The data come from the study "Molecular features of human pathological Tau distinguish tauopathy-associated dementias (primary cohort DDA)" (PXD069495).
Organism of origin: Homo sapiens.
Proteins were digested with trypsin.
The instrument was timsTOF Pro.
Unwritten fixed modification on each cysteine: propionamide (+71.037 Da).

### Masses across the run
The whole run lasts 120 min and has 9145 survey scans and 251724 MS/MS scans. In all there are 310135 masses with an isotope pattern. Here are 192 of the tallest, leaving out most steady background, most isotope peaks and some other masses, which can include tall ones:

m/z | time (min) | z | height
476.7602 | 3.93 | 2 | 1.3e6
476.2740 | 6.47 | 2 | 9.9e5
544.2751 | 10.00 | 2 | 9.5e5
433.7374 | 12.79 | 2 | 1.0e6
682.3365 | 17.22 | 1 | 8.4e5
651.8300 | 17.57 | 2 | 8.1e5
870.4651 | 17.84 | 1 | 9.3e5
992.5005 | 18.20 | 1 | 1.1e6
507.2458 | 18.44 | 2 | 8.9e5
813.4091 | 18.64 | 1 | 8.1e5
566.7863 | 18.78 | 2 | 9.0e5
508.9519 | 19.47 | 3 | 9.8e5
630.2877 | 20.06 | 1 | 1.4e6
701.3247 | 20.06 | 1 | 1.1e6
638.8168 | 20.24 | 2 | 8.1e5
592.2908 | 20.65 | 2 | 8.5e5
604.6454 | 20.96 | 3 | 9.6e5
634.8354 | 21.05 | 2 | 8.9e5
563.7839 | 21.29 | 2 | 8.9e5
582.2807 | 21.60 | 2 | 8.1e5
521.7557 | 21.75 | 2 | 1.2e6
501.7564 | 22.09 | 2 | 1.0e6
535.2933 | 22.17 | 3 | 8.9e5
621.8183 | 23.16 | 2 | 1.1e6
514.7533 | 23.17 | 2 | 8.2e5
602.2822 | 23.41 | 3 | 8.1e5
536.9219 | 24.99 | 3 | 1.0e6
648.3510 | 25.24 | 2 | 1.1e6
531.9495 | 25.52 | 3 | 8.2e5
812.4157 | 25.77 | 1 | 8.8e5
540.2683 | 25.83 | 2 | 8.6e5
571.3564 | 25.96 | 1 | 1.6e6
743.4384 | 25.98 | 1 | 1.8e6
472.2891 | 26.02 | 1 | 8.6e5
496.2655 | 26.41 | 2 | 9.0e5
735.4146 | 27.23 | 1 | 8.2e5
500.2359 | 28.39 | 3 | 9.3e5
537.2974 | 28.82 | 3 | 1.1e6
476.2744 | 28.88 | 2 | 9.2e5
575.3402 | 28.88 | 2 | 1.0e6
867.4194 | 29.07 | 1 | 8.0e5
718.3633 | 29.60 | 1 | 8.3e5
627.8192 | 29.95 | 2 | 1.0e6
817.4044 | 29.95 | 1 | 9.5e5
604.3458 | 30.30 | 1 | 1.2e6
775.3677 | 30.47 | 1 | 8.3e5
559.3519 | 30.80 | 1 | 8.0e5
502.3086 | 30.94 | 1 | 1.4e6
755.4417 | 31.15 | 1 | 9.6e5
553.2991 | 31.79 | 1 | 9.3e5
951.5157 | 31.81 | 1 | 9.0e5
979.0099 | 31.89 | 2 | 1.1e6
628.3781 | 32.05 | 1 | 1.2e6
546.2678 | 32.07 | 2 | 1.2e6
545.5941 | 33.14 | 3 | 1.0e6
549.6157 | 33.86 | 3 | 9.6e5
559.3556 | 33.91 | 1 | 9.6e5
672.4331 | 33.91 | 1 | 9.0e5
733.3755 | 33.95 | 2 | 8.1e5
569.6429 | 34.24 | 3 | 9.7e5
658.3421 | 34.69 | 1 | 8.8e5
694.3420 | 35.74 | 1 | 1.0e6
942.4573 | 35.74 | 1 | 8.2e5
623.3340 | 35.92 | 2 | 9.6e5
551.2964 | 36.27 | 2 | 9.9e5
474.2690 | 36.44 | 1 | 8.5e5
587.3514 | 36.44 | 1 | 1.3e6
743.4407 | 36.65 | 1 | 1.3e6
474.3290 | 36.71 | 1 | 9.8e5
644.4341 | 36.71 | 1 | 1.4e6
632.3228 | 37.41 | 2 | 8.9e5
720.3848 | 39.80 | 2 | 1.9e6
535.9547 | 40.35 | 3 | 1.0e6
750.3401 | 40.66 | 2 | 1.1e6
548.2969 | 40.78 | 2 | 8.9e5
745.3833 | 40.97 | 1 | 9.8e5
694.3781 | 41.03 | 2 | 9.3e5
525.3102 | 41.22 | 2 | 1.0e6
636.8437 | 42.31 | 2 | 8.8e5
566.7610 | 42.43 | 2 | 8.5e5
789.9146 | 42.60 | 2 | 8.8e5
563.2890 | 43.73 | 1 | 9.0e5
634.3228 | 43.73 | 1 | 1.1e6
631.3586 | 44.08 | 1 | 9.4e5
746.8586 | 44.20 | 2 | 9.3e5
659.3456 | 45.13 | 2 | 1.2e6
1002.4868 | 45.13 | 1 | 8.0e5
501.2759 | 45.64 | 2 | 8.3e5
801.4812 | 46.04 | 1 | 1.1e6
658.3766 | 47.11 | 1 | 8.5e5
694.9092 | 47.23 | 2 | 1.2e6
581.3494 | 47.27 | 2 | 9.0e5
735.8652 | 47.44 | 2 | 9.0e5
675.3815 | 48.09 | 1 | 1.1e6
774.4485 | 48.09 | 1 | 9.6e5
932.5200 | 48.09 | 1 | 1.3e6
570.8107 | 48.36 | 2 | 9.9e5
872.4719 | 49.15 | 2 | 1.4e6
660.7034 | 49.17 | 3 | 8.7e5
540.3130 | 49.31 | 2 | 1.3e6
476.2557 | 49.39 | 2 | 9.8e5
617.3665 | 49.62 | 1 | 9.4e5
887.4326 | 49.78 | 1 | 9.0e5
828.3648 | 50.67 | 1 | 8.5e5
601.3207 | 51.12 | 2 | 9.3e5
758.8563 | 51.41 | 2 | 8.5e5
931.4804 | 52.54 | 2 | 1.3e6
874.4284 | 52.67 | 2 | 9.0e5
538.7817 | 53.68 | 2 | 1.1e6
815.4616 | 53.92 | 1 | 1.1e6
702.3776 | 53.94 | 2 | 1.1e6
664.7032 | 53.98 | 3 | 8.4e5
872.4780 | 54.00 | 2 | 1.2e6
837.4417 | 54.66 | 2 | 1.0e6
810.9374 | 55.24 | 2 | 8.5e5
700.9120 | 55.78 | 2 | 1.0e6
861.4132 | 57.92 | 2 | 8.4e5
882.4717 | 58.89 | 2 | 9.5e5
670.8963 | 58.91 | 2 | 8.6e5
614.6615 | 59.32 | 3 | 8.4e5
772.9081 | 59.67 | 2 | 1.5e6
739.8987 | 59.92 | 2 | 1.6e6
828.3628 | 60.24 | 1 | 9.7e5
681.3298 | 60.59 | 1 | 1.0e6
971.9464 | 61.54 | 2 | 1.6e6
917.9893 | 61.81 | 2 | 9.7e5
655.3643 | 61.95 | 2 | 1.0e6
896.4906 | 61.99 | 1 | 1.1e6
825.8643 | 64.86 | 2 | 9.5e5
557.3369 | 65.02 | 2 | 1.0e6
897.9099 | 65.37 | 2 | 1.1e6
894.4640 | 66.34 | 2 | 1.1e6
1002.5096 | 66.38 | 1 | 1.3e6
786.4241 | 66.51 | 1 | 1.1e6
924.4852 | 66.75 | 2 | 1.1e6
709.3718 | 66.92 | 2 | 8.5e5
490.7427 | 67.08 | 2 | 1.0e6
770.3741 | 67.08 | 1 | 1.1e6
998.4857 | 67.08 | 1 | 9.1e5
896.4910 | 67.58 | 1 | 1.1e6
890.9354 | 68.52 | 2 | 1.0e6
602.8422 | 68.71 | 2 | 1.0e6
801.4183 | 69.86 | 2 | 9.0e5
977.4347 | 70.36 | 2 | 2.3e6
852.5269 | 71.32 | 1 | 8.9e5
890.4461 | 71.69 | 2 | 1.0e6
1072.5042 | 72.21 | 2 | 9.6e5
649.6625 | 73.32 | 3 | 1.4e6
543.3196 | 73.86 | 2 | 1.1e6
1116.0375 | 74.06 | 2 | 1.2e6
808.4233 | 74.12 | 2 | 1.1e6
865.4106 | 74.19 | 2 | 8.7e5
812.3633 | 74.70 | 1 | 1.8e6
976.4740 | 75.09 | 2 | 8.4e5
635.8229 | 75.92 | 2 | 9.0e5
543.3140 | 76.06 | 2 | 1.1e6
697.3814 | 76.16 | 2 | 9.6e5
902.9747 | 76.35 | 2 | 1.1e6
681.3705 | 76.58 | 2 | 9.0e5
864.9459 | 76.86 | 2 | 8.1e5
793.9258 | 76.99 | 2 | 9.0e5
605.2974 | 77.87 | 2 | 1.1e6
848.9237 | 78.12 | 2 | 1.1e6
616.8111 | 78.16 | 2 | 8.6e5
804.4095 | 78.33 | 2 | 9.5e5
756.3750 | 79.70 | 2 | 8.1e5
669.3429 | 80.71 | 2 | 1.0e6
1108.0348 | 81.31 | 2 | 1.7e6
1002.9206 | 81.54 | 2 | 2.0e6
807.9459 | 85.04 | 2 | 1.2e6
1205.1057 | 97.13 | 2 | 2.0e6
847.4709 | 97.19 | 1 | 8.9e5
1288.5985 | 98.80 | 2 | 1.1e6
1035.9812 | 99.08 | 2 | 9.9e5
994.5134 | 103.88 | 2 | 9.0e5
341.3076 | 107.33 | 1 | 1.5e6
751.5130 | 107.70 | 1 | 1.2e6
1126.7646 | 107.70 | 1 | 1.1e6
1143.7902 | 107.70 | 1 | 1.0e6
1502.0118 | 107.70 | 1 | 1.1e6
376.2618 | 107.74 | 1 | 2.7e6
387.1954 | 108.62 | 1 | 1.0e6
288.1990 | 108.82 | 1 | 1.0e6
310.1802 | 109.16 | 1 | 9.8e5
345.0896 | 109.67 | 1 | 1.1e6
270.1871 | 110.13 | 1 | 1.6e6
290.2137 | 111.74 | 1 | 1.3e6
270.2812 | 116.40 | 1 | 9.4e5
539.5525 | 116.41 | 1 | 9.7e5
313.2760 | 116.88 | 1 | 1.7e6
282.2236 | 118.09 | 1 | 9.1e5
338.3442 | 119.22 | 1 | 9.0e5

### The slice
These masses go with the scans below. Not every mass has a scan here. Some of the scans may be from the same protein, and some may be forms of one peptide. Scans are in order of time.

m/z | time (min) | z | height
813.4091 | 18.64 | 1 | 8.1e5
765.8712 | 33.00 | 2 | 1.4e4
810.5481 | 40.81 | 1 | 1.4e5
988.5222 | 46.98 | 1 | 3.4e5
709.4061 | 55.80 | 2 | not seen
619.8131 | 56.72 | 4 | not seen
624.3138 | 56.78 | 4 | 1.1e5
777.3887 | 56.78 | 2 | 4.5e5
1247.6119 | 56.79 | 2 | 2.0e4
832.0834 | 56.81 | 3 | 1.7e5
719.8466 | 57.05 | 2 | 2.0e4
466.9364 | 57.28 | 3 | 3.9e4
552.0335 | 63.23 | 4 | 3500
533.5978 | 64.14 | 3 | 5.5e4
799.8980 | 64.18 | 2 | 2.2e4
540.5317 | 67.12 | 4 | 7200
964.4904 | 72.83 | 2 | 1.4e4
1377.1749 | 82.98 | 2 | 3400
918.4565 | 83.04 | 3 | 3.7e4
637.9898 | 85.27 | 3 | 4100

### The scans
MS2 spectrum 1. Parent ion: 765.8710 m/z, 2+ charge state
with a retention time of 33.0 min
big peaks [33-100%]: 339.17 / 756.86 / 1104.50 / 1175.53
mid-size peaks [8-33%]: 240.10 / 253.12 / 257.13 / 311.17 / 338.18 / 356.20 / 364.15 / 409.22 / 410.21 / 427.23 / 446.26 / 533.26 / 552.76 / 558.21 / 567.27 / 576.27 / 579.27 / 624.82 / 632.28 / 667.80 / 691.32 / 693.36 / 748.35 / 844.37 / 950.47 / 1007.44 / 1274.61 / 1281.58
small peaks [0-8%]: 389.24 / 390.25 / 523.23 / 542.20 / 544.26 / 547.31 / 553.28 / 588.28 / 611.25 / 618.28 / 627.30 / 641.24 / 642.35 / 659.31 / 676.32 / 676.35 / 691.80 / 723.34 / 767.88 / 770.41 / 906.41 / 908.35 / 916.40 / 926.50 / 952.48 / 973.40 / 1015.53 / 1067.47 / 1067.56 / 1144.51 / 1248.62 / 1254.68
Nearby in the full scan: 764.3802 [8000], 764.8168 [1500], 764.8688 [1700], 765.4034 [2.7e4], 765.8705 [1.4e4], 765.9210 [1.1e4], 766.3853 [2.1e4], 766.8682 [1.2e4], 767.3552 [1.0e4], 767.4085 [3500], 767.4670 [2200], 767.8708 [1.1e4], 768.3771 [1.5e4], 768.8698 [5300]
Call: QQVAPTDDETGKEL, probability 99%
Labelled peaks: 240.10 (b2-NH3) | 257.13 (b2) | 338.18 (b3-H2O) | 339.17 (b3-NH3) | 356.20 (b3) | 389.24 (y3) | 409.22 (b4-H2O) | 410.21 (b4-NH3) | 427.23 (b4) | 446.26 (y4) | 547.31 (y5) | 552.76 (y10 2+) | 558.21 (PTDDE internal) | 579.27 (y11-H2O 2+) | 588.28 (y11 2+) | 676.35 (y6) | 691.32 (b13-H2O 2+) | 691.80 (b13-NH3 2+) | 723.34 (b7-NH3) | 756.86 (precursor-H2O 2+) | 906.41 (y8) | 1007.44 (y9) | 1067.47 (b10-H2O) | 1104.50 (y10) | 1175.53 (y11) | 1274.61 (y12)

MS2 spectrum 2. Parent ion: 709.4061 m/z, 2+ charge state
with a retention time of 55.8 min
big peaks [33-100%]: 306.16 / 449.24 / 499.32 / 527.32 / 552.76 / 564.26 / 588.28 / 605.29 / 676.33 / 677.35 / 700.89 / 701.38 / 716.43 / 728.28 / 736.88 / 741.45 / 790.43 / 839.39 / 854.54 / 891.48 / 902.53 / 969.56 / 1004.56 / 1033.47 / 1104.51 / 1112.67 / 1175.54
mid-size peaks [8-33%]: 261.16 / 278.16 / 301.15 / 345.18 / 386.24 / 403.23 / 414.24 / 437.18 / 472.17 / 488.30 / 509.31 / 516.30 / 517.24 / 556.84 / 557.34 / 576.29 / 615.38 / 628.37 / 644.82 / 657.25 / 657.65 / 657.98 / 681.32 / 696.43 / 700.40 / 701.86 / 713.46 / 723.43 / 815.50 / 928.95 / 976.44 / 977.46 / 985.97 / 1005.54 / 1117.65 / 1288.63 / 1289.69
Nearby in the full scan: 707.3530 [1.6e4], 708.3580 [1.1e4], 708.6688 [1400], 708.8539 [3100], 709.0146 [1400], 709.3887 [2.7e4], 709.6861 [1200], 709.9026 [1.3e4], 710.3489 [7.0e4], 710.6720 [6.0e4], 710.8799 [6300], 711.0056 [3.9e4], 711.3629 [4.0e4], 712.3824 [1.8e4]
Call: KGDILTLLN[+0.9840]STNK, probability 99%
Labelled peaks: 261.16 (y2) | 301.15 (b3) | 345.18 (y3-NH3) | 386.24 (a4) | 414.24 (b4) | 449.24 (y4) | 499.32 (a5) | 509.31 (b5-H2O) | 527.32 (b5) | 564.26 (y5) | 628.37 (b6) | 677.35 (y6) | 700.40 (precursor-H2O 2+) | 700.89 (precursor-NH3 2+) | 713.46 (a7) | 723.43 (b7-H2O) | 741.45 (b7) | 790.43 (y7) | 854.54 (b8) | 891.48 (y8) | 969.56 (b9) | 1004.56 (y9) | 1117.65 (y10) | 1289.69 (y12)

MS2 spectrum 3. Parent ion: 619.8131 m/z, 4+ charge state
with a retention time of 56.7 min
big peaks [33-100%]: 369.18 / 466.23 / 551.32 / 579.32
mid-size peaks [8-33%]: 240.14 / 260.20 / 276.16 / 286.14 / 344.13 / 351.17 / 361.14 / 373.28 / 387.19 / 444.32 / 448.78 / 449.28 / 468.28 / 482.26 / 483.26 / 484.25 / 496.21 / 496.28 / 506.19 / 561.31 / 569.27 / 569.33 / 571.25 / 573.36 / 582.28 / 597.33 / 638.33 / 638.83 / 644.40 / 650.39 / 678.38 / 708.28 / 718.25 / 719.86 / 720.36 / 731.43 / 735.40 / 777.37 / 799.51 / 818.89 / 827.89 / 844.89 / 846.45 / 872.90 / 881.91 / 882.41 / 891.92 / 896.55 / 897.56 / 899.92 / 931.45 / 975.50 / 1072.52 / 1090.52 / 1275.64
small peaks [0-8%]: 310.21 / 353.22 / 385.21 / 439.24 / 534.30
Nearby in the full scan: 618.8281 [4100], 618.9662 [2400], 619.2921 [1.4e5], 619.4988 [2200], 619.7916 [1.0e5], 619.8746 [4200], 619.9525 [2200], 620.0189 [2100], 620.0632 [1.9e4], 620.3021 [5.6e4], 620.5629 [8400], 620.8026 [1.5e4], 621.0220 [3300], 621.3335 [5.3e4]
Call: no peptide assigned

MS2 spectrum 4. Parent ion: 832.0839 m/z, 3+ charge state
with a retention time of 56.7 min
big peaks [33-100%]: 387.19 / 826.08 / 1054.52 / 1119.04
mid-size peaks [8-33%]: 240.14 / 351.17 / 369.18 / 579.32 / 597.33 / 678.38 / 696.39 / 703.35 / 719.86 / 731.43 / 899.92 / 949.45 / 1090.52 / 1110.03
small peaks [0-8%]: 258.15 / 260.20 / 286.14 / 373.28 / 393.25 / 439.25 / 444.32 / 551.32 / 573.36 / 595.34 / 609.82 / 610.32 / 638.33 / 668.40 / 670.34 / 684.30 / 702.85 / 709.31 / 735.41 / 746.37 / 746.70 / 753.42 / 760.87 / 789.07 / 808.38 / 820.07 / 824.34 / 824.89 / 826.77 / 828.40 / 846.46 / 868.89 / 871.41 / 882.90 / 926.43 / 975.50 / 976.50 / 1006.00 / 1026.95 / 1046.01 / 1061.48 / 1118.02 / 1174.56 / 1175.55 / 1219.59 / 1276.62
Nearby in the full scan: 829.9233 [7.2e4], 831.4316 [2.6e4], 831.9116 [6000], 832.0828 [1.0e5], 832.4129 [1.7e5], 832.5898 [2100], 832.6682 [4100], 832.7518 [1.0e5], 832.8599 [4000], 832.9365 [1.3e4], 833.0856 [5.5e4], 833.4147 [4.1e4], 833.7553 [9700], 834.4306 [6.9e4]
Call: EKEPIVGSTDYGKDEDSAEALLK, probability 99%
Labelled peaks: 240.14 (b2-H2O) | 258.15 (b2) | 260.20 (y2) | 369.18 (b3-H2O) | 373.28 (y3) | 387.19 (b3) | 439.25 (EPIV internal) | 444.32 (y4) | 573.36 (y5) | 579.32 (b5-H2O) | 597.33 (b5) | 609.82 (y11 2+) | 610.32 (y11 2+ iso1) | 638.33 (y12 2+) | 668.40 (a6) | 678.38 (b6-H2O) | 696.39 (b6) | 702.85 (b13 2+) | 703.35 (y20 3+) | 719.86 (y13 2+) | 731.43 (y7) | 735.41 (b7-H2O) | 746.37 (y21 3+) | 746.70 (y21 3+ iso1) | 753.42 (b7) | 789.07 (y22 3+) | 824.89 (b15 2+) | 826.08 (precursor-H2O 3+) | 846.46 (y8) | 871.41 (y16 2+) | 899.92 (y17 2+) | 949.45 (y18 2+) | 975.50 (y9) | 976.50 (y9 iso1) | 1006.00 (y19 2+) | 1046.01 (y20-NH3 2+) | 1054.52 (y20 2+) | 1061.48 (b20 2+) | 1090.52 (y10) | 1110.03 (y21-H2O 2+) | 1118.02 (b21 2+) | 1119.04 (y21 2+) | 1174.56 (b22 2+) | 1219.59 (b11) | 1276.62 (b12)

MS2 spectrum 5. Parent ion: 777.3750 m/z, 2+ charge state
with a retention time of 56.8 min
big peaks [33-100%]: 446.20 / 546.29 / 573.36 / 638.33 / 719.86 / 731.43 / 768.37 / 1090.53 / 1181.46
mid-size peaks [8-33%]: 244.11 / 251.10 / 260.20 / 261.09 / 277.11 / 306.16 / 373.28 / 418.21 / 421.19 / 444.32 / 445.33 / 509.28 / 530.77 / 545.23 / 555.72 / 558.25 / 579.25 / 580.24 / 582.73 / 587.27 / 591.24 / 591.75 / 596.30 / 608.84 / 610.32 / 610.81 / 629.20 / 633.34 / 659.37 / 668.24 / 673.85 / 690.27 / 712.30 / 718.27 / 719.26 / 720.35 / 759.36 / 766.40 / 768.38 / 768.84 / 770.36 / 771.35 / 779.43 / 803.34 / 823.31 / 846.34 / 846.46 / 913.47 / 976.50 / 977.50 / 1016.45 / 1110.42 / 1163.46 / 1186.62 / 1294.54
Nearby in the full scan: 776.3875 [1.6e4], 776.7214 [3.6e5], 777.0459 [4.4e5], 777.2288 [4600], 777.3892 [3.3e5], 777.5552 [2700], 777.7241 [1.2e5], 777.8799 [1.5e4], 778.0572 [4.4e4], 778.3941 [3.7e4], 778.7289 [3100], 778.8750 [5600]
Relative to scan 4, this peptide measures about 940.49 Da lighter. Recurring here: scan 4's y3, y4, y5, y7, y8, y10, y12 2+ and y13 2+. Shifted by that mass, divided by the ion's charge: scan 4's b20 2+ to 591.24 (b11 2+ here).
Call: DYGKDEDSAEALLK, probability 99%
Labelled peaks: 251.10 (a2) | 260.20 (y2) | 261.09 (b2-H2O) | 373.28 (y3) | 444.32 (y4) | 446.20 (b4-H2O) | 555.72 (b10 2+) | 573.36 (y5) | 579.25 (b5) | 582.73 (b11-NH3 2+) | 591.24 (b11 2+) | 638.33 (y12 2+) | 690.27 (b6-H2O) | 719.86 (y13 2+) | 731.43 (y7) | 768.37 (precursor-H2O 2+) | 823.31 (b7) | 846.46 (y8) | 1090.53 (y10) | 1110.42 (b10) | 1163.46 (b11-H2O) | 1181.46 (b11) | 1294.54 (b12)

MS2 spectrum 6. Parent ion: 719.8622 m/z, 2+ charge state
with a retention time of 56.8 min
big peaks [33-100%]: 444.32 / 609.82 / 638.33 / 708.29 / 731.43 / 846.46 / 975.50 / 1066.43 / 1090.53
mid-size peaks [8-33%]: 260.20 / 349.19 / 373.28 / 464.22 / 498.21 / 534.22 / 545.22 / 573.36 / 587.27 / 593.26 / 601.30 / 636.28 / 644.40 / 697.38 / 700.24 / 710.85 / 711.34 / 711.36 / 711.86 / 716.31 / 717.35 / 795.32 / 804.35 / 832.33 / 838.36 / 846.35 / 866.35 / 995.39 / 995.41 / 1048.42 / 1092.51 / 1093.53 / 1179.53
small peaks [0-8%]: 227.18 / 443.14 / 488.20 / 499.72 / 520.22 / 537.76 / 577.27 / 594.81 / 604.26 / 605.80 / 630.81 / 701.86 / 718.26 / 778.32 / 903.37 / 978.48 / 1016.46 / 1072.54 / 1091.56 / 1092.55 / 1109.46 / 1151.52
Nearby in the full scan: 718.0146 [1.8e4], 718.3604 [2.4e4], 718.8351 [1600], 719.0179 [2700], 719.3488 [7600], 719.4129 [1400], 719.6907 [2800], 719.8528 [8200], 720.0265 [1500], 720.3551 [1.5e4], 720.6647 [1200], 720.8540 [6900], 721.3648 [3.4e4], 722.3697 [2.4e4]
Against scan 5, the neutral mass is about 115.03 Da lighter. Shared peaks include scan 5's y2, y3, y4, y5, y7, y8, y10 and y12 2+. Shifted by that mass, divided by the ion's charge: that scan's b5 to 464.22 (b4 here), b7 to 708.29 (b6 here), b10 to 995.39 (b9 here), b10 2+ to 498.21 (b9 2+ here), b11 to 1066.43 (b10 here).
Call: YGKDEDSAEALLK, probability 99%
Labelled peaks: 227.18 (LL internal) | 260.20 (y2) | 349.19 (b3) | 373.28 (y3) | 444.32 (y4) | 464.22 (b4) | 488.20 (KDED internal) | 498.21 (b9 2+) | 573.36 (y5) | 593.26 (b5) | 601.30 (y11-NH3 2+) | 609.82 (y11 2+) | 638.33 (y12 2+) | 644.40 (y6) | 708.29 (b6) | 710.85 (precursor-H2O 2+) | 711.34 (precursor-NH3 2+) | 731.43 (y7) | 795.32 (b7) | 838.36 (a8) | 846.46 (y8) | 866.35 (b8) | 975.50 (y9) | 995.39 (b9) | 1048.42 (b10-H2O) | 1066.43 (b10) | 1072.54 (y10-H2O) | 1090.53 (y10) | 1151.52 (a11) | 1179.53 (b11)

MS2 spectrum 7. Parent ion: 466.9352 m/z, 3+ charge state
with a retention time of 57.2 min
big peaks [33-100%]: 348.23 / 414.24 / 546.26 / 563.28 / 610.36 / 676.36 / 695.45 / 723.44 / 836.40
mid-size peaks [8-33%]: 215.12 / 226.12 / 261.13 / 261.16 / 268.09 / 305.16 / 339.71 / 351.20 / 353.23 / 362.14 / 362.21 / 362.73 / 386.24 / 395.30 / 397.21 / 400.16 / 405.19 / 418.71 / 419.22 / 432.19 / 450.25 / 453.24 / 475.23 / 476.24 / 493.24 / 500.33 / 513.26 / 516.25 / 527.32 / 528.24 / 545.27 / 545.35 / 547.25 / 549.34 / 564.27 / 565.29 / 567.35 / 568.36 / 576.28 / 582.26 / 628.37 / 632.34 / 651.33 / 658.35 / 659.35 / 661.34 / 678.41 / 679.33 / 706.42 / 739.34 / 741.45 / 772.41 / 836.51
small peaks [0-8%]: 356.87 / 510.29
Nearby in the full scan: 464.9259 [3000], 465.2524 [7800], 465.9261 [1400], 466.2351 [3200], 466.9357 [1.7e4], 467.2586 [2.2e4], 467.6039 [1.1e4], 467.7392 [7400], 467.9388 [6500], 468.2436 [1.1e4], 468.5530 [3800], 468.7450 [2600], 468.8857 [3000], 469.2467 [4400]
Against scan 2, the neutral mass is about 19.01 Da lighter. Shared peaks include scan 2's b4, b5 and y2.
Call: KGDILT[-18.0106]LLNSTNK, probability 80%; else something else, probability 20%
Labelled peaks: 261.16 (y2) | 362.21 (y3) | 397.21 (b4-NH3) | 414.24 (b4) | 510.29 (b5-NH3) | 527.32 (b5) | 545.27 (y5-H2O) | 563.28 (y5) | 610.36 (b6) | 658.35 (y6-H2O) | 676.36 (y6) | 695.45 (a7) | 706.42 (b7-NH3) | 723.44 (b7)

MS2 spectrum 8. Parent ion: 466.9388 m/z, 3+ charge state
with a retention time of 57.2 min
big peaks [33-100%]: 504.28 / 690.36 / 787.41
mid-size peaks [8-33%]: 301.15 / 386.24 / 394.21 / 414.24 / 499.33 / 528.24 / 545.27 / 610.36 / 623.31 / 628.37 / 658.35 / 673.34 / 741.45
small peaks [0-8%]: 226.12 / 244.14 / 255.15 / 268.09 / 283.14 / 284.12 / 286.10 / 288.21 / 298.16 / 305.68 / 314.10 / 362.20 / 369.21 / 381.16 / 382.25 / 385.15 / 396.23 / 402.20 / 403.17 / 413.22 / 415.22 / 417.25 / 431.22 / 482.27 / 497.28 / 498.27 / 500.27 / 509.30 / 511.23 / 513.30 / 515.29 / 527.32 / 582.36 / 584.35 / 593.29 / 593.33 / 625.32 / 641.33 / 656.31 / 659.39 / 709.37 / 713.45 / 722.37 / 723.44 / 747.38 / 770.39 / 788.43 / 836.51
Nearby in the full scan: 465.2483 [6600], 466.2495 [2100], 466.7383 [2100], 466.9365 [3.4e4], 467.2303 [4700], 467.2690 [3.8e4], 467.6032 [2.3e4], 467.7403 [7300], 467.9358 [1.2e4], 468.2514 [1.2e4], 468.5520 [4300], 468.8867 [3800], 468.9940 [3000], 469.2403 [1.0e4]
Relative to scan 2, this peptide measures about 19.00 Da lighter. The peaks in common include that scan's b3, b4, b5, b6 and b7. Moved by the same mass: scan 2's y5 to 545.27, y6 to 658.35.
Call: KGDILTLLNS[-18.0106]TNK, probability 75%; else KGDILTLLNST[-18.0106]NK, probability 10%
The doubt is over which residue is modified.
Labelled peaks, assuming the first: 283.14 (b3-H2O) | 284.12 (b3-NH3) | 301.15 (b3) | 305.68 (b6-H2O 2+) | 362.20 (y3) | 386.24 (a4) | 396.23 (b4-H2O) | 414.24 (b4) | 431.22 (y4) | 499.33 (a5) | 509.30 (b5-H2O) | 527.32 (b5) | 528.24 (y5-NH3) | 545.27 (y5) | 610.36 (b6-H2O) | 628.37 (b6) | 641.33 (y6-NH3) | 658.35 (y6) | 713.45 (a7) | 723.44 (b7-H2O) | 741.45 (b7)

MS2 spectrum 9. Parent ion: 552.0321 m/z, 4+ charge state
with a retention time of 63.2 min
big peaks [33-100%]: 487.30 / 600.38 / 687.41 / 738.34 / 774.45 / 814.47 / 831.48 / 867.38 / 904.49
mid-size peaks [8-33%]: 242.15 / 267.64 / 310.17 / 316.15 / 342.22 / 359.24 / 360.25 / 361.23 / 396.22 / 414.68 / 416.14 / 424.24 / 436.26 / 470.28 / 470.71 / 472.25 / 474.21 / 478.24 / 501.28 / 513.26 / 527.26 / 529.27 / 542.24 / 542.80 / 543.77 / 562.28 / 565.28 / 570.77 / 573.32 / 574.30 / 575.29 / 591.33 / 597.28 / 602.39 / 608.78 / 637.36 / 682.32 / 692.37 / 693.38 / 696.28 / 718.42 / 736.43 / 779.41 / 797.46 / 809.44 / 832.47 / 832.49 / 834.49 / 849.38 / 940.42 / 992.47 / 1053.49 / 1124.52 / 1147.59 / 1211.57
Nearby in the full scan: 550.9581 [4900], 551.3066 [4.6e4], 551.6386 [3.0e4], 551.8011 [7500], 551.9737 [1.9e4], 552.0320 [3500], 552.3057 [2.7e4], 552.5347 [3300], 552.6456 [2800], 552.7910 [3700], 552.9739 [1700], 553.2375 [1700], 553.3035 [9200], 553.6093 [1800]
Call: KHEALMS[+27.9949]DLSAYGSSIQALR, probability 40%; else [+27.9949]-KHEALMSDLSAYGSSIQALR, probability 15%; else K[+27.9949]HEALMSDLSAYGSSIQALR, probability 5%; else something else, probability 40%
The doubt is over which residue is modified.
Labelled peaks, assuming the first: 316.15 (DLS internal) | 342.22 (y3-NH3) | 359.24 (y3) | 470.71 (b8 2+) | 487.30 (y4) | 527.26 (b9 2+) | 570.77 (b10 2+) | 597.28 (b11-H2O 2+) | 600.38 (y5) | 687.41 (y6) | 774.45 (y7) | 831.48 (y8) | 940.42 (b8) | 1053.49 (b9) | 1211.57 (b11)

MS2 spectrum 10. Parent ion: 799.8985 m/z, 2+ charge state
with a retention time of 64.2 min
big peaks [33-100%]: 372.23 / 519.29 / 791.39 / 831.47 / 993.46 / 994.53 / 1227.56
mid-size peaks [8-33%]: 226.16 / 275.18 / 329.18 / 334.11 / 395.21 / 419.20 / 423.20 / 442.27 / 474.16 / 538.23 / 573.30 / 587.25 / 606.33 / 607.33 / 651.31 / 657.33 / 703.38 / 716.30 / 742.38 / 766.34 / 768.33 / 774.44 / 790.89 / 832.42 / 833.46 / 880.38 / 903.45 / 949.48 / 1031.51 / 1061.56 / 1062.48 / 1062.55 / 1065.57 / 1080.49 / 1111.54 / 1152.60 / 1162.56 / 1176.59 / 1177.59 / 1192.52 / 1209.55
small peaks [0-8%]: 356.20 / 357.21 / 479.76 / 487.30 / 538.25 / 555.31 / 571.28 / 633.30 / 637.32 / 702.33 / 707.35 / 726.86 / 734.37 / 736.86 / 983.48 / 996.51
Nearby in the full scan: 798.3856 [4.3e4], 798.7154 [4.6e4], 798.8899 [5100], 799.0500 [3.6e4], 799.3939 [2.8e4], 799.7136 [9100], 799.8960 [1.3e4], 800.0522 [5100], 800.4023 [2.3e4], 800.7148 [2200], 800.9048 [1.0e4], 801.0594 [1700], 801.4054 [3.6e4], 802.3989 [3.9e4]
Call: MSDLSAYGSSIQALR, probability 99%
Labelled peaks: 329.18 (SIQ internal) | 334.11 (b3) | 487.30 (y4) | 587.25 (b6-H2O) | 734.37 (y14 2+) | 768.33 (b7) | 774.44 (y7) | 790.89 (precursor-H2O 2+) | 791.39 (precursor-NH3 2+) | 831.47 (y8) | 994.53 (y9) | 1065.57 (y10) | 1152.60 (y11)

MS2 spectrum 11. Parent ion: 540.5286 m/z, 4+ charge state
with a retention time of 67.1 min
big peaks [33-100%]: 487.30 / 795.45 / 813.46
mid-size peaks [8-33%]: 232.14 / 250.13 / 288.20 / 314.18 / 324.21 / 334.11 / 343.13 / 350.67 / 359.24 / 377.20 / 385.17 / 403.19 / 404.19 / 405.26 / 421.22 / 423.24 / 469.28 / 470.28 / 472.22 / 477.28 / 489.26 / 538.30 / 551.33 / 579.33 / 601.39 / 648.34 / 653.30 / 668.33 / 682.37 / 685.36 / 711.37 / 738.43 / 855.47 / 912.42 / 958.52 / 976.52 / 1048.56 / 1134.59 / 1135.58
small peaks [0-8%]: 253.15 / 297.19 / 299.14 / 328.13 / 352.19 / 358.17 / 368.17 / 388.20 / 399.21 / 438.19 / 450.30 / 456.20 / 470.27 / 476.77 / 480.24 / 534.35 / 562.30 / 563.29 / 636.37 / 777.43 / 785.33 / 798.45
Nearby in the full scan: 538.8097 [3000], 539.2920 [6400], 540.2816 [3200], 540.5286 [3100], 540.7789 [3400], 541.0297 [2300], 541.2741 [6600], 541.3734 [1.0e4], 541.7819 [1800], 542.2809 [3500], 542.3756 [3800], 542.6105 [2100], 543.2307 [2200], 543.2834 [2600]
Call: KHEALMSDLSAYGS[-18.0106]SIQALR, probability 20%; else KHEALMSDLSAYGSS[-18.0106]IQALR, probability 20%; else something else, probability 60%
The doubt is over which residue is modified.
Labelled peaks, assuming the first: 288.20 (y2) | 334.11 (MSD internal) | 359.24 (y3) | 377.20 (b3-H2O) | 399.21 (b7 2+) | 487.30 (y4) | 551.33 (a5) | 562.30 (b5-NH3) | 579.33 (b5) | 738.43 (y7-H2O) | 795.45 (y8-H2O) | 813.46 (y8) | 912.42 (b8) | 958.52 (y9-H2O) | 976.52 (y9) | 1134.59 (y11)

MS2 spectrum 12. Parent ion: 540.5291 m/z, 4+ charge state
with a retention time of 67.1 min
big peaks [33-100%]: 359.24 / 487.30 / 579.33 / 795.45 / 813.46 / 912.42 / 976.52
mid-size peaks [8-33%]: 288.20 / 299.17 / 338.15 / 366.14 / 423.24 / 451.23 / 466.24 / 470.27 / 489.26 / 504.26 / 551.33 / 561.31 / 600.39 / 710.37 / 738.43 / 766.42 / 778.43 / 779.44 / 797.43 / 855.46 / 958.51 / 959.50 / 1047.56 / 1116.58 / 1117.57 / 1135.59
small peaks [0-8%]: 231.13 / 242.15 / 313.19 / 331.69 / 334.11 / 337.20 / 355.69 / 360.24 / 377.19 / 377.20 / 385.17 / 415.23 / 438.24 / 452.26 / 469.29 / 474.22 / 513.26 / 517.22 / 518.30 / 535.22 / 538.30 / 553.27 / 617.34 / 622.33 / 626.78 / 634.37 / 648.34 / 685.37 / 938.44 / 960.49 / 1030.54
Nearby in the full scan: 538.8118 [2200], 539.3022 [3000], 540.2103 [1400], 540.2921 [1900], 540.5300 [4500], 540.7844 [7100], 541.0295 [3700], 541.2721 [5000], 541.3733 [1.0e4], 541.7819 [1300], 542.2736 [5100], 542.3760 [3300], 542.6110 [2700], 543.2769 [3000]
Call: KHEALMSDLSAYGSS[-18.0106]IQALR, probability 45%; else KHEALMSDLSAYGS[-18.0106]SIQALR, probability 45%
The doubt is over which residue is modified.
Labelled peaks, assuming the first: 242.15 (IQ internal) | 288.20 (y2) | 313.19 (IQA internal) | 334.11 (MSD internal) | 355.69 (b6 2+) | 359.24 (y3) | 438.24 (a4) | 451.23 (HEAL internal) | 466.24 (b4) | 469.29 (y4-H2O) | 470.27 (y4-NH3) | 487.30 (y4) | 504.26 (b9-H2O 2+) | 513.26 (b9 2+) | 551.33 (a5) | 561.31 (b5-H2O) | 579.33 (b5) | 600.39 (y5) | 710.37 (b6) | 738.43 (y7-H2O) | 795.45 (y8-H2O) | 813.46 (y8) | 912.42 (b8) | 958.51 (y9-H2O) | 959.50 (y9-NH3) | 976.52 (y9) | 1030.54 (y10-NH3) | 1047.56 (y10) | 1116.58 (y11-H2O) | 1117.57 (y11-NH3)

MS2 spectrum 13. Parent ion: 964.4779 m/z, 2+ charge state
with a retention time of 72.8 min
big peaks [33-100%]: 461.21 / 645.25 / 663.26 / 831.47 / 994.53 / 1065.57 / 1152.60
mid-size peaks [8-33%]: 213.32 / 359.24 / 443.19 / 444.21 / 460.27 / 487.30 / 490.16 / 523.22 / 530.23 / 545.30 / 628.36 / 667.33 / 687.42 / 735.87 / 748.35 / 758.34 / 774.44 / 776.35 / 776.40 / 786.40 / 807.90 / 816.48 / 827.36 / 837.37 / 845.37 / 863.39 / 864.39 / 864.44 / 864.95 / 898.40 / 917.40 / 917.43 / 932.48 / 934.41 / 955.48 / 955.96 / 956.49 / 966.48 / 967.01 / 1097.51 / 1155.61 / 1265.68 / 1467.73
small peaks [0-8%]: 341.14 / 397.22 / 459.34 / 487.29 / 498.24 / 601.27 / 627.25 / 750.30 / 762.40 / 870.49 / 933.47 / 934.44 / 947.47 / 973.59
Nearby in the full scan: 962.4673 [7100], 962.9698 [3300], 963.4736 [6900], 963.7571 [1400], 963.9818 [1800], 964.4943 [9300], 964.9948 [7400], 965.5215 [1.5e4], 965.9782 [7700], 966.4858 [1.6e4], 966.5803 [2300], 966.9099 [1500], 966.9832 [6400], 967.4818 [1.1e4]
Against scan 10, the neutral mass is about 329.16 Da heavier. The peaks in common include scan 10's y4, y7, y8, y9, y10 and y11. Moved by the same mass: scan 10's b3 to 663.26 (b6 here).
Call: EALM[+15.9949]SDLSAYGSSIQALR, probability 99%
Labelled peaks: 359.24 (y3) | 443.19 (b4-H2O) | 461.21 (b4) | 487.30 (y4) | 530.23 (b5-H2O) | 645.25 (b6-H2O) | 663.26 (b6) | 687.42 (y6) | 748.35 (a7) | 758.34 (b7-H2O) | 774.44 (y7) | 776.35 (b7) | 807.90 (y15 2+) | 831.47 (y8) | 845.37 (b8-H2O) | 863.39 (b8) | 864.44 (y16 2+) | 932.48 (precursor-CH4SO 2+) | 934.41 (b9) | 955.48 (precursor-H2O 2+) | 955.96 (precursor-NH3 2+) | 994.53 (y9) | 1065.57 (y10) | 1152.60 (y11) | 1265.68 (y12) | 1467.73 (y14)

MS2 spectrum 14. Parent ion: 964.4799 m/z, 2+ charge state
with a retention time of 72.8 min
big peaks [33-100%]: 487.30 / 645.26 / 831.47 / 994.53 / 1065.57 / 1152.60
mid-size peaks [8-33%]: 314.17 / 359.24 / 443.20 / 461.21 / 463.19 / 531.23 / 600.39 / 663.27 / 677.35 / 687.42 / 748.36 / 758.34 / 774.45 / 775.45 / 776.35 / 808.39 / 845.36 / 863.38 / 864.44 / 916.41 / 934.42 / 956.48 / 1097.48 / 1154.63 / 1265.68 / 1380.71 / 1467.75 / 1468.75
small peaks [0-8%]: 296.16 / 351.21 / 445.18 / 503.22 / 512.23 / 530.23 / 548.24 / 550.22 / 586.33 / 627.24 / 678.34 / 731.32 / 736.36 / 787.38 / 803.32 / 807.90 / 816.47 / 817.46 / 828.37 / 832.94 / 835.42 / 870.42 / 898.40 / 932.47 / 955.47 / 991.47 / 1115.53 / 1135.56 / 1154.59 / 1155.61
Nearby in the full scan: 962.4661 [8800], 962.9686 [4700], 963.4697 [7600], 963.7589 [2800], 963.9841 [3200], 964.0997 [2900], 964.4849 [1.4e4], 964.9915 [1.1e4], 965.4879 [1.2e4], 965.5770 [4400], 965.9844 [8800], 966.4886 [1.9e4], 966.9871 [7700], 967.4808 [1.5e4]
Same precursor as scan 13 and at about the same time. Shared peaks include that scan's y8, y9, y10, y11, y12, y14, y15 2+ and y16 2+.
Call: EALM[+15.9949]SDLSAYGSSIQALR, probability 99%
Labelled peaks: 296.16 (b3-H2O) | 314.17 (b3) | 359.24 (y3) | 443.20 (b4-H2O) | 461.21 (b4) | 463.19 (LM[+15.9949]SD internal) | 487.30 (y4) | 530.23 (b5-H2O) | 548.24 (b5) | 600.39 (y5) | 645.26 (b6-H2O) | 663.27 (b6) | 687.42 (y6) | 748.36 (a7) | 758.34 (b7-H2O) | 774.45 (y7) | 776.35 (b7) | 807.90 (y15 2+) | 808.39 (y15 2+ iso1) | 831.47 (y8) | 845.36 (b8-H2O) | 863.38 (b8) | 864.44 (y16 2+) | 870.42 (b9-CH4SO) | 916.41 (b9-H2O) | 934.42 (b9) | 955.47 (precursor-H2O 2+) | 994.53 (y9) | 1065.57 (y10) | 1097.48 (b10) | 1135.56 (y11-NH3) | 1152.60 (y11) | 1265.68 (y12) | 1380.71 (y13) | 1467.75 (y14) | 1468.75 (y14 iso1)

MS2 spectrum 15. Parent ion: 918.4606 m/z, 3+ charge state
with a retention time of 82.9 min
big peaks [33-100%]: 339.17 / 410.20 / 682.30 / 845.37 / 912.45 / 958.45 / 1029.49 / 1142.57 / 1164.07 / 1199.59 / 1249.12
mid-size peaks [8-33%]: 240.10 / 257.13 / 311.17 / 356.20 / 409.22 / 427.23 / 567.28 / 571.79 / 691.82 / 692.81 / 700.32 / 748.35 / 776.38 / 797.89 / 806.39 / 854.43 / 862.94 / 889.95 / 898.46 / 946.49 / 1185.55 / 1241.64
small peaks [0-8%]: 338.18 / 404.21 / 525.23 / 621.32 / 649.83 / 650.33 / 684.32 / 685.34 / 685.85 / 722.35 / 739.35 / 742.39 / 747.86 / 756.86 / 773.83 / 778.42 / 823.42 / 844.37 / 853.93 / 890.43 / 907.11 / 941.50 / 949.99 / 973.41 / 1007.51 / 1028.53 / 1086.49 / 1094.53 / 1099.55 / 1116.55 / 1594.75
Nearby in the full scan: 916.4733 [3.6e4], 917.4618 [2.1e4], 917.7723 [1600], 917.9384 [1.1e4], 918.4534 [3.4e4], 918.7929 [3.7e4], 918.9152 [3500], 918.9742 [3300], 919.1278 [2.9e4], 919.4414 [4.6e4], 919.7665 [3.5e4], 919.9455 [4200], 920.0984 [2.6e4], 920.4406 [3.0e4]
Relative to scan 1, the neutral mass is about 1222.63 Da heavier. Shared peaks include that scan's b2, b3 and b4. Moved by the same mass, divided by the ion's charge: that scan's y10 2+ to 1164.07 (y20 2+ here), y11 2+ to 1199.59 (y21 2+ here).
Call: QQVAPTDDETGKELVLALYDYQEK, probability 99%
Labelled peaks: 240.10 (b2-NH3) | 257.13 (b2) | 338.18 (b3-H2O) | 339.17 (b3-NH3) | 356.20 (b3) | 404.21 (y3) | 409.22 (b4-H2O) | 410.20 (b4-NH3) | 427.23 (b4) | 567.28 (y4) | 571.79 (y9 2+) | 621.32 (y10 2+) | 682.30 (y5) | 700.32 (b13 2+) | 722.35 (b7-H2O) | 742.39 (y12 2+) | 747.86 (b14-H2O 2+) | 748.35 (b14-NH3 2+) | 756.86 (b14 2+) | 797.89 (b15-NH3 2+) | 806.39 (b15 2+) | 845.37 (y6) | 853.93 (b16-H2O 2+) | 854.43 (b16-NH3 2+) | 862.94 (b16 2+) | 889.95 (b17-NH3 2+) | 898.46 (b17 2+) | 912.45 (precursor-H2O 3+) | 946.49 (b18-NH3 2+) | 949.99 (y16 2+) | 958.45 (y7) | 1007.51 (y17 2+) | 1029.49 (y8) | 1142.57 (y9) | 1164.07 (y20 2+) | 1199.59 (y21 2+) | 1241.64 (y10) | 1249.12 (y22 2+) | 1594.75 (b15-NH3)

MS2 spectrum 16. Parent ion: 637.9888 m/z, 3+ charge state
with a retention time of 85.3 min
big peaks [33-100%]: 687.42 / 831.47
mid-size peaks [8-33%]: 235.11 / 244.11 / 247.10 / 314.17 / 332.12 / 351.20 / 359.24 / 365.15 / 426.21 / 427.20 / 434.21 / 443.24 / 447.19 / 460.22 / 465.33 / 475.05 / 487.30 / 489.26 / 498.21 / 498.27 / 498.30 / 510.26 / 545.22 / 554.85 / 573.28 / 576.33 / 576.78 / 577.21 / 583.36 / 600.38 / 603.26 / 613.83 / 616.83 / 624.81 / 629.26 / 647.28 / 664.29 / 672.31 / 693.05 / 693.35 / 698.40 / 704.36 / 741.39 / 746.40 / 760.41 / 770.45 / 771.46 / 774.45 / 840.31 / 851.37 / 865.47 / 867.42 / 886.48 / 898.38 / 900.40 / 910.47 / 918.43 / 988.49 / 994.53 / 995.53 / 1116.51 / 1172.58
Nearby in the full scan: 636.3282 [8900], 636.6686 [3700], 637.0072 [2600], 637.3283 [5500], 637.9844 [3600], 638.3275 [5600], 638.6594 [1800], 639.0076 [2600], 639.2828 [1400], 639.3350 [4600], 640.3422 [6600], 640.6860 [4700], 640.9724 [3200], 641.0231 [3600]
Against scan 13, the neutral mass is about 16.00 Da lighter. Shared peaks include that scan's y3, y4, y6, y7, y8 and y9. Moved by the same mass: scan 13's b6 to 647.28, b9 to 918.43.
Call: EALMSDLSAYGSSIQALR, probability 99%
Labelled peaks: 314.17 (b3) | 359.24 (y3) | 427.20 (b4-H2O) | 447.19 (LMSD internal) | 487.30 (y4) | 489.26 (y9-NH3 2+) | 583.36 (y5-NH3) | 600.38 (y5) | 629.26 (b6-H2O) | 647.28 (b6) | 687.42 (y6) | 774.45 (y7) | 831.47 (y8) | 900.40 (b9-H2O) | 918.43 (b9) | 994.53 (y9) | 995.53 (y9 iso1)

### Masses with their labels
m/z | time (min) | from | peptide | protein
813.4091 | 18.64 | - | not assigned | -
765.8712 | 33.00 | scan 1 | QQVAPTDDETGKEL | SPTAN1
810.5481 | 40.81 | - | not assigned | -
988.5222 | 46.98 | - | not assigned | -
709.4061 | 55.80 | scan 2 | KGDILTLLN[+0.9840]STNK | SPTAN1
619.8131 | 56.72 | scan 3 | not assigned | -
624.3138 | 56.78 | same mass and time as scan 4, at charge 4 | EKEPIVGSTDYGKDEDSAEALLK | SPTAN1
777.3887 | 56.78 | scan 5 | DYGKDEDSAEALLK | SPTAN1
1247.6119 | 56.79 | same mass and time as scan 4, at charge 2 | EKEPIVGSTDYGKDEDSAEALLK | SPTAN1
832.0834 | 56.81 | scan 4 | EKEPIVGSTDYGKDEDSAEALLK | SPTAN1
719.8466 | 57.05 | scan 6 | YGKDEDSAEALLK | SPTAN1
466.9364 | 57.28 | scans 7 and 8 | KGDILT[-18.0106]LLNSTNK (uncertain) | SPTAN1, if the peptide is right
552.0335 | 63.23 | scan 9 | KHEALMS[+27.9949]DLSAYGSSIQALR (only a guess) | SPTAN1, if the peptide is right
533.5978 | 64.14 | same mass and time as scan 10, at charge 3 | MSDLSAYGSSIQALR | SPTAN1
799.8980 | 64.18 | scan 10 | MSDLSAYGSSIQALR | SPTAN1
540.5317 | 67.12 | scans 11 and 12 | KHEALMSDLSAYGSS[-18.0106]IQALR (site uncertain) | SPTAN1
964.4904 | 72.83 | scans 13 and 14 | EALM[+15.9949]SDLSAYGSSIQALR | SPTAN1
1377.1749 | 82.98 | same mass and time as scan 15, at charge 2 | QQVAPTDDETGKELVLALYDYQEK | SPTAN1
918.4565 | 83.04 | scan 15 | QQVAPTDDETGKELVLALYDYQEK | SPTAN1
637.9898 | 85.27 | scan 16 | EALMSDLSAYGSSIQALR | SPTAN1

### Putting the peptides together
- Scans 1, 2, 4, 5, 6, 8, 10, 12, 13, 14, 15 and 16: 9 peptides of Spectrin alpha chain, non-erythrocytic 1 (SPTAN1, Q13813). These scans cover residues 908-950, 958-981 and 990-1002 of its 2472 residues. Scans 7, 9 and 11 may belong here too.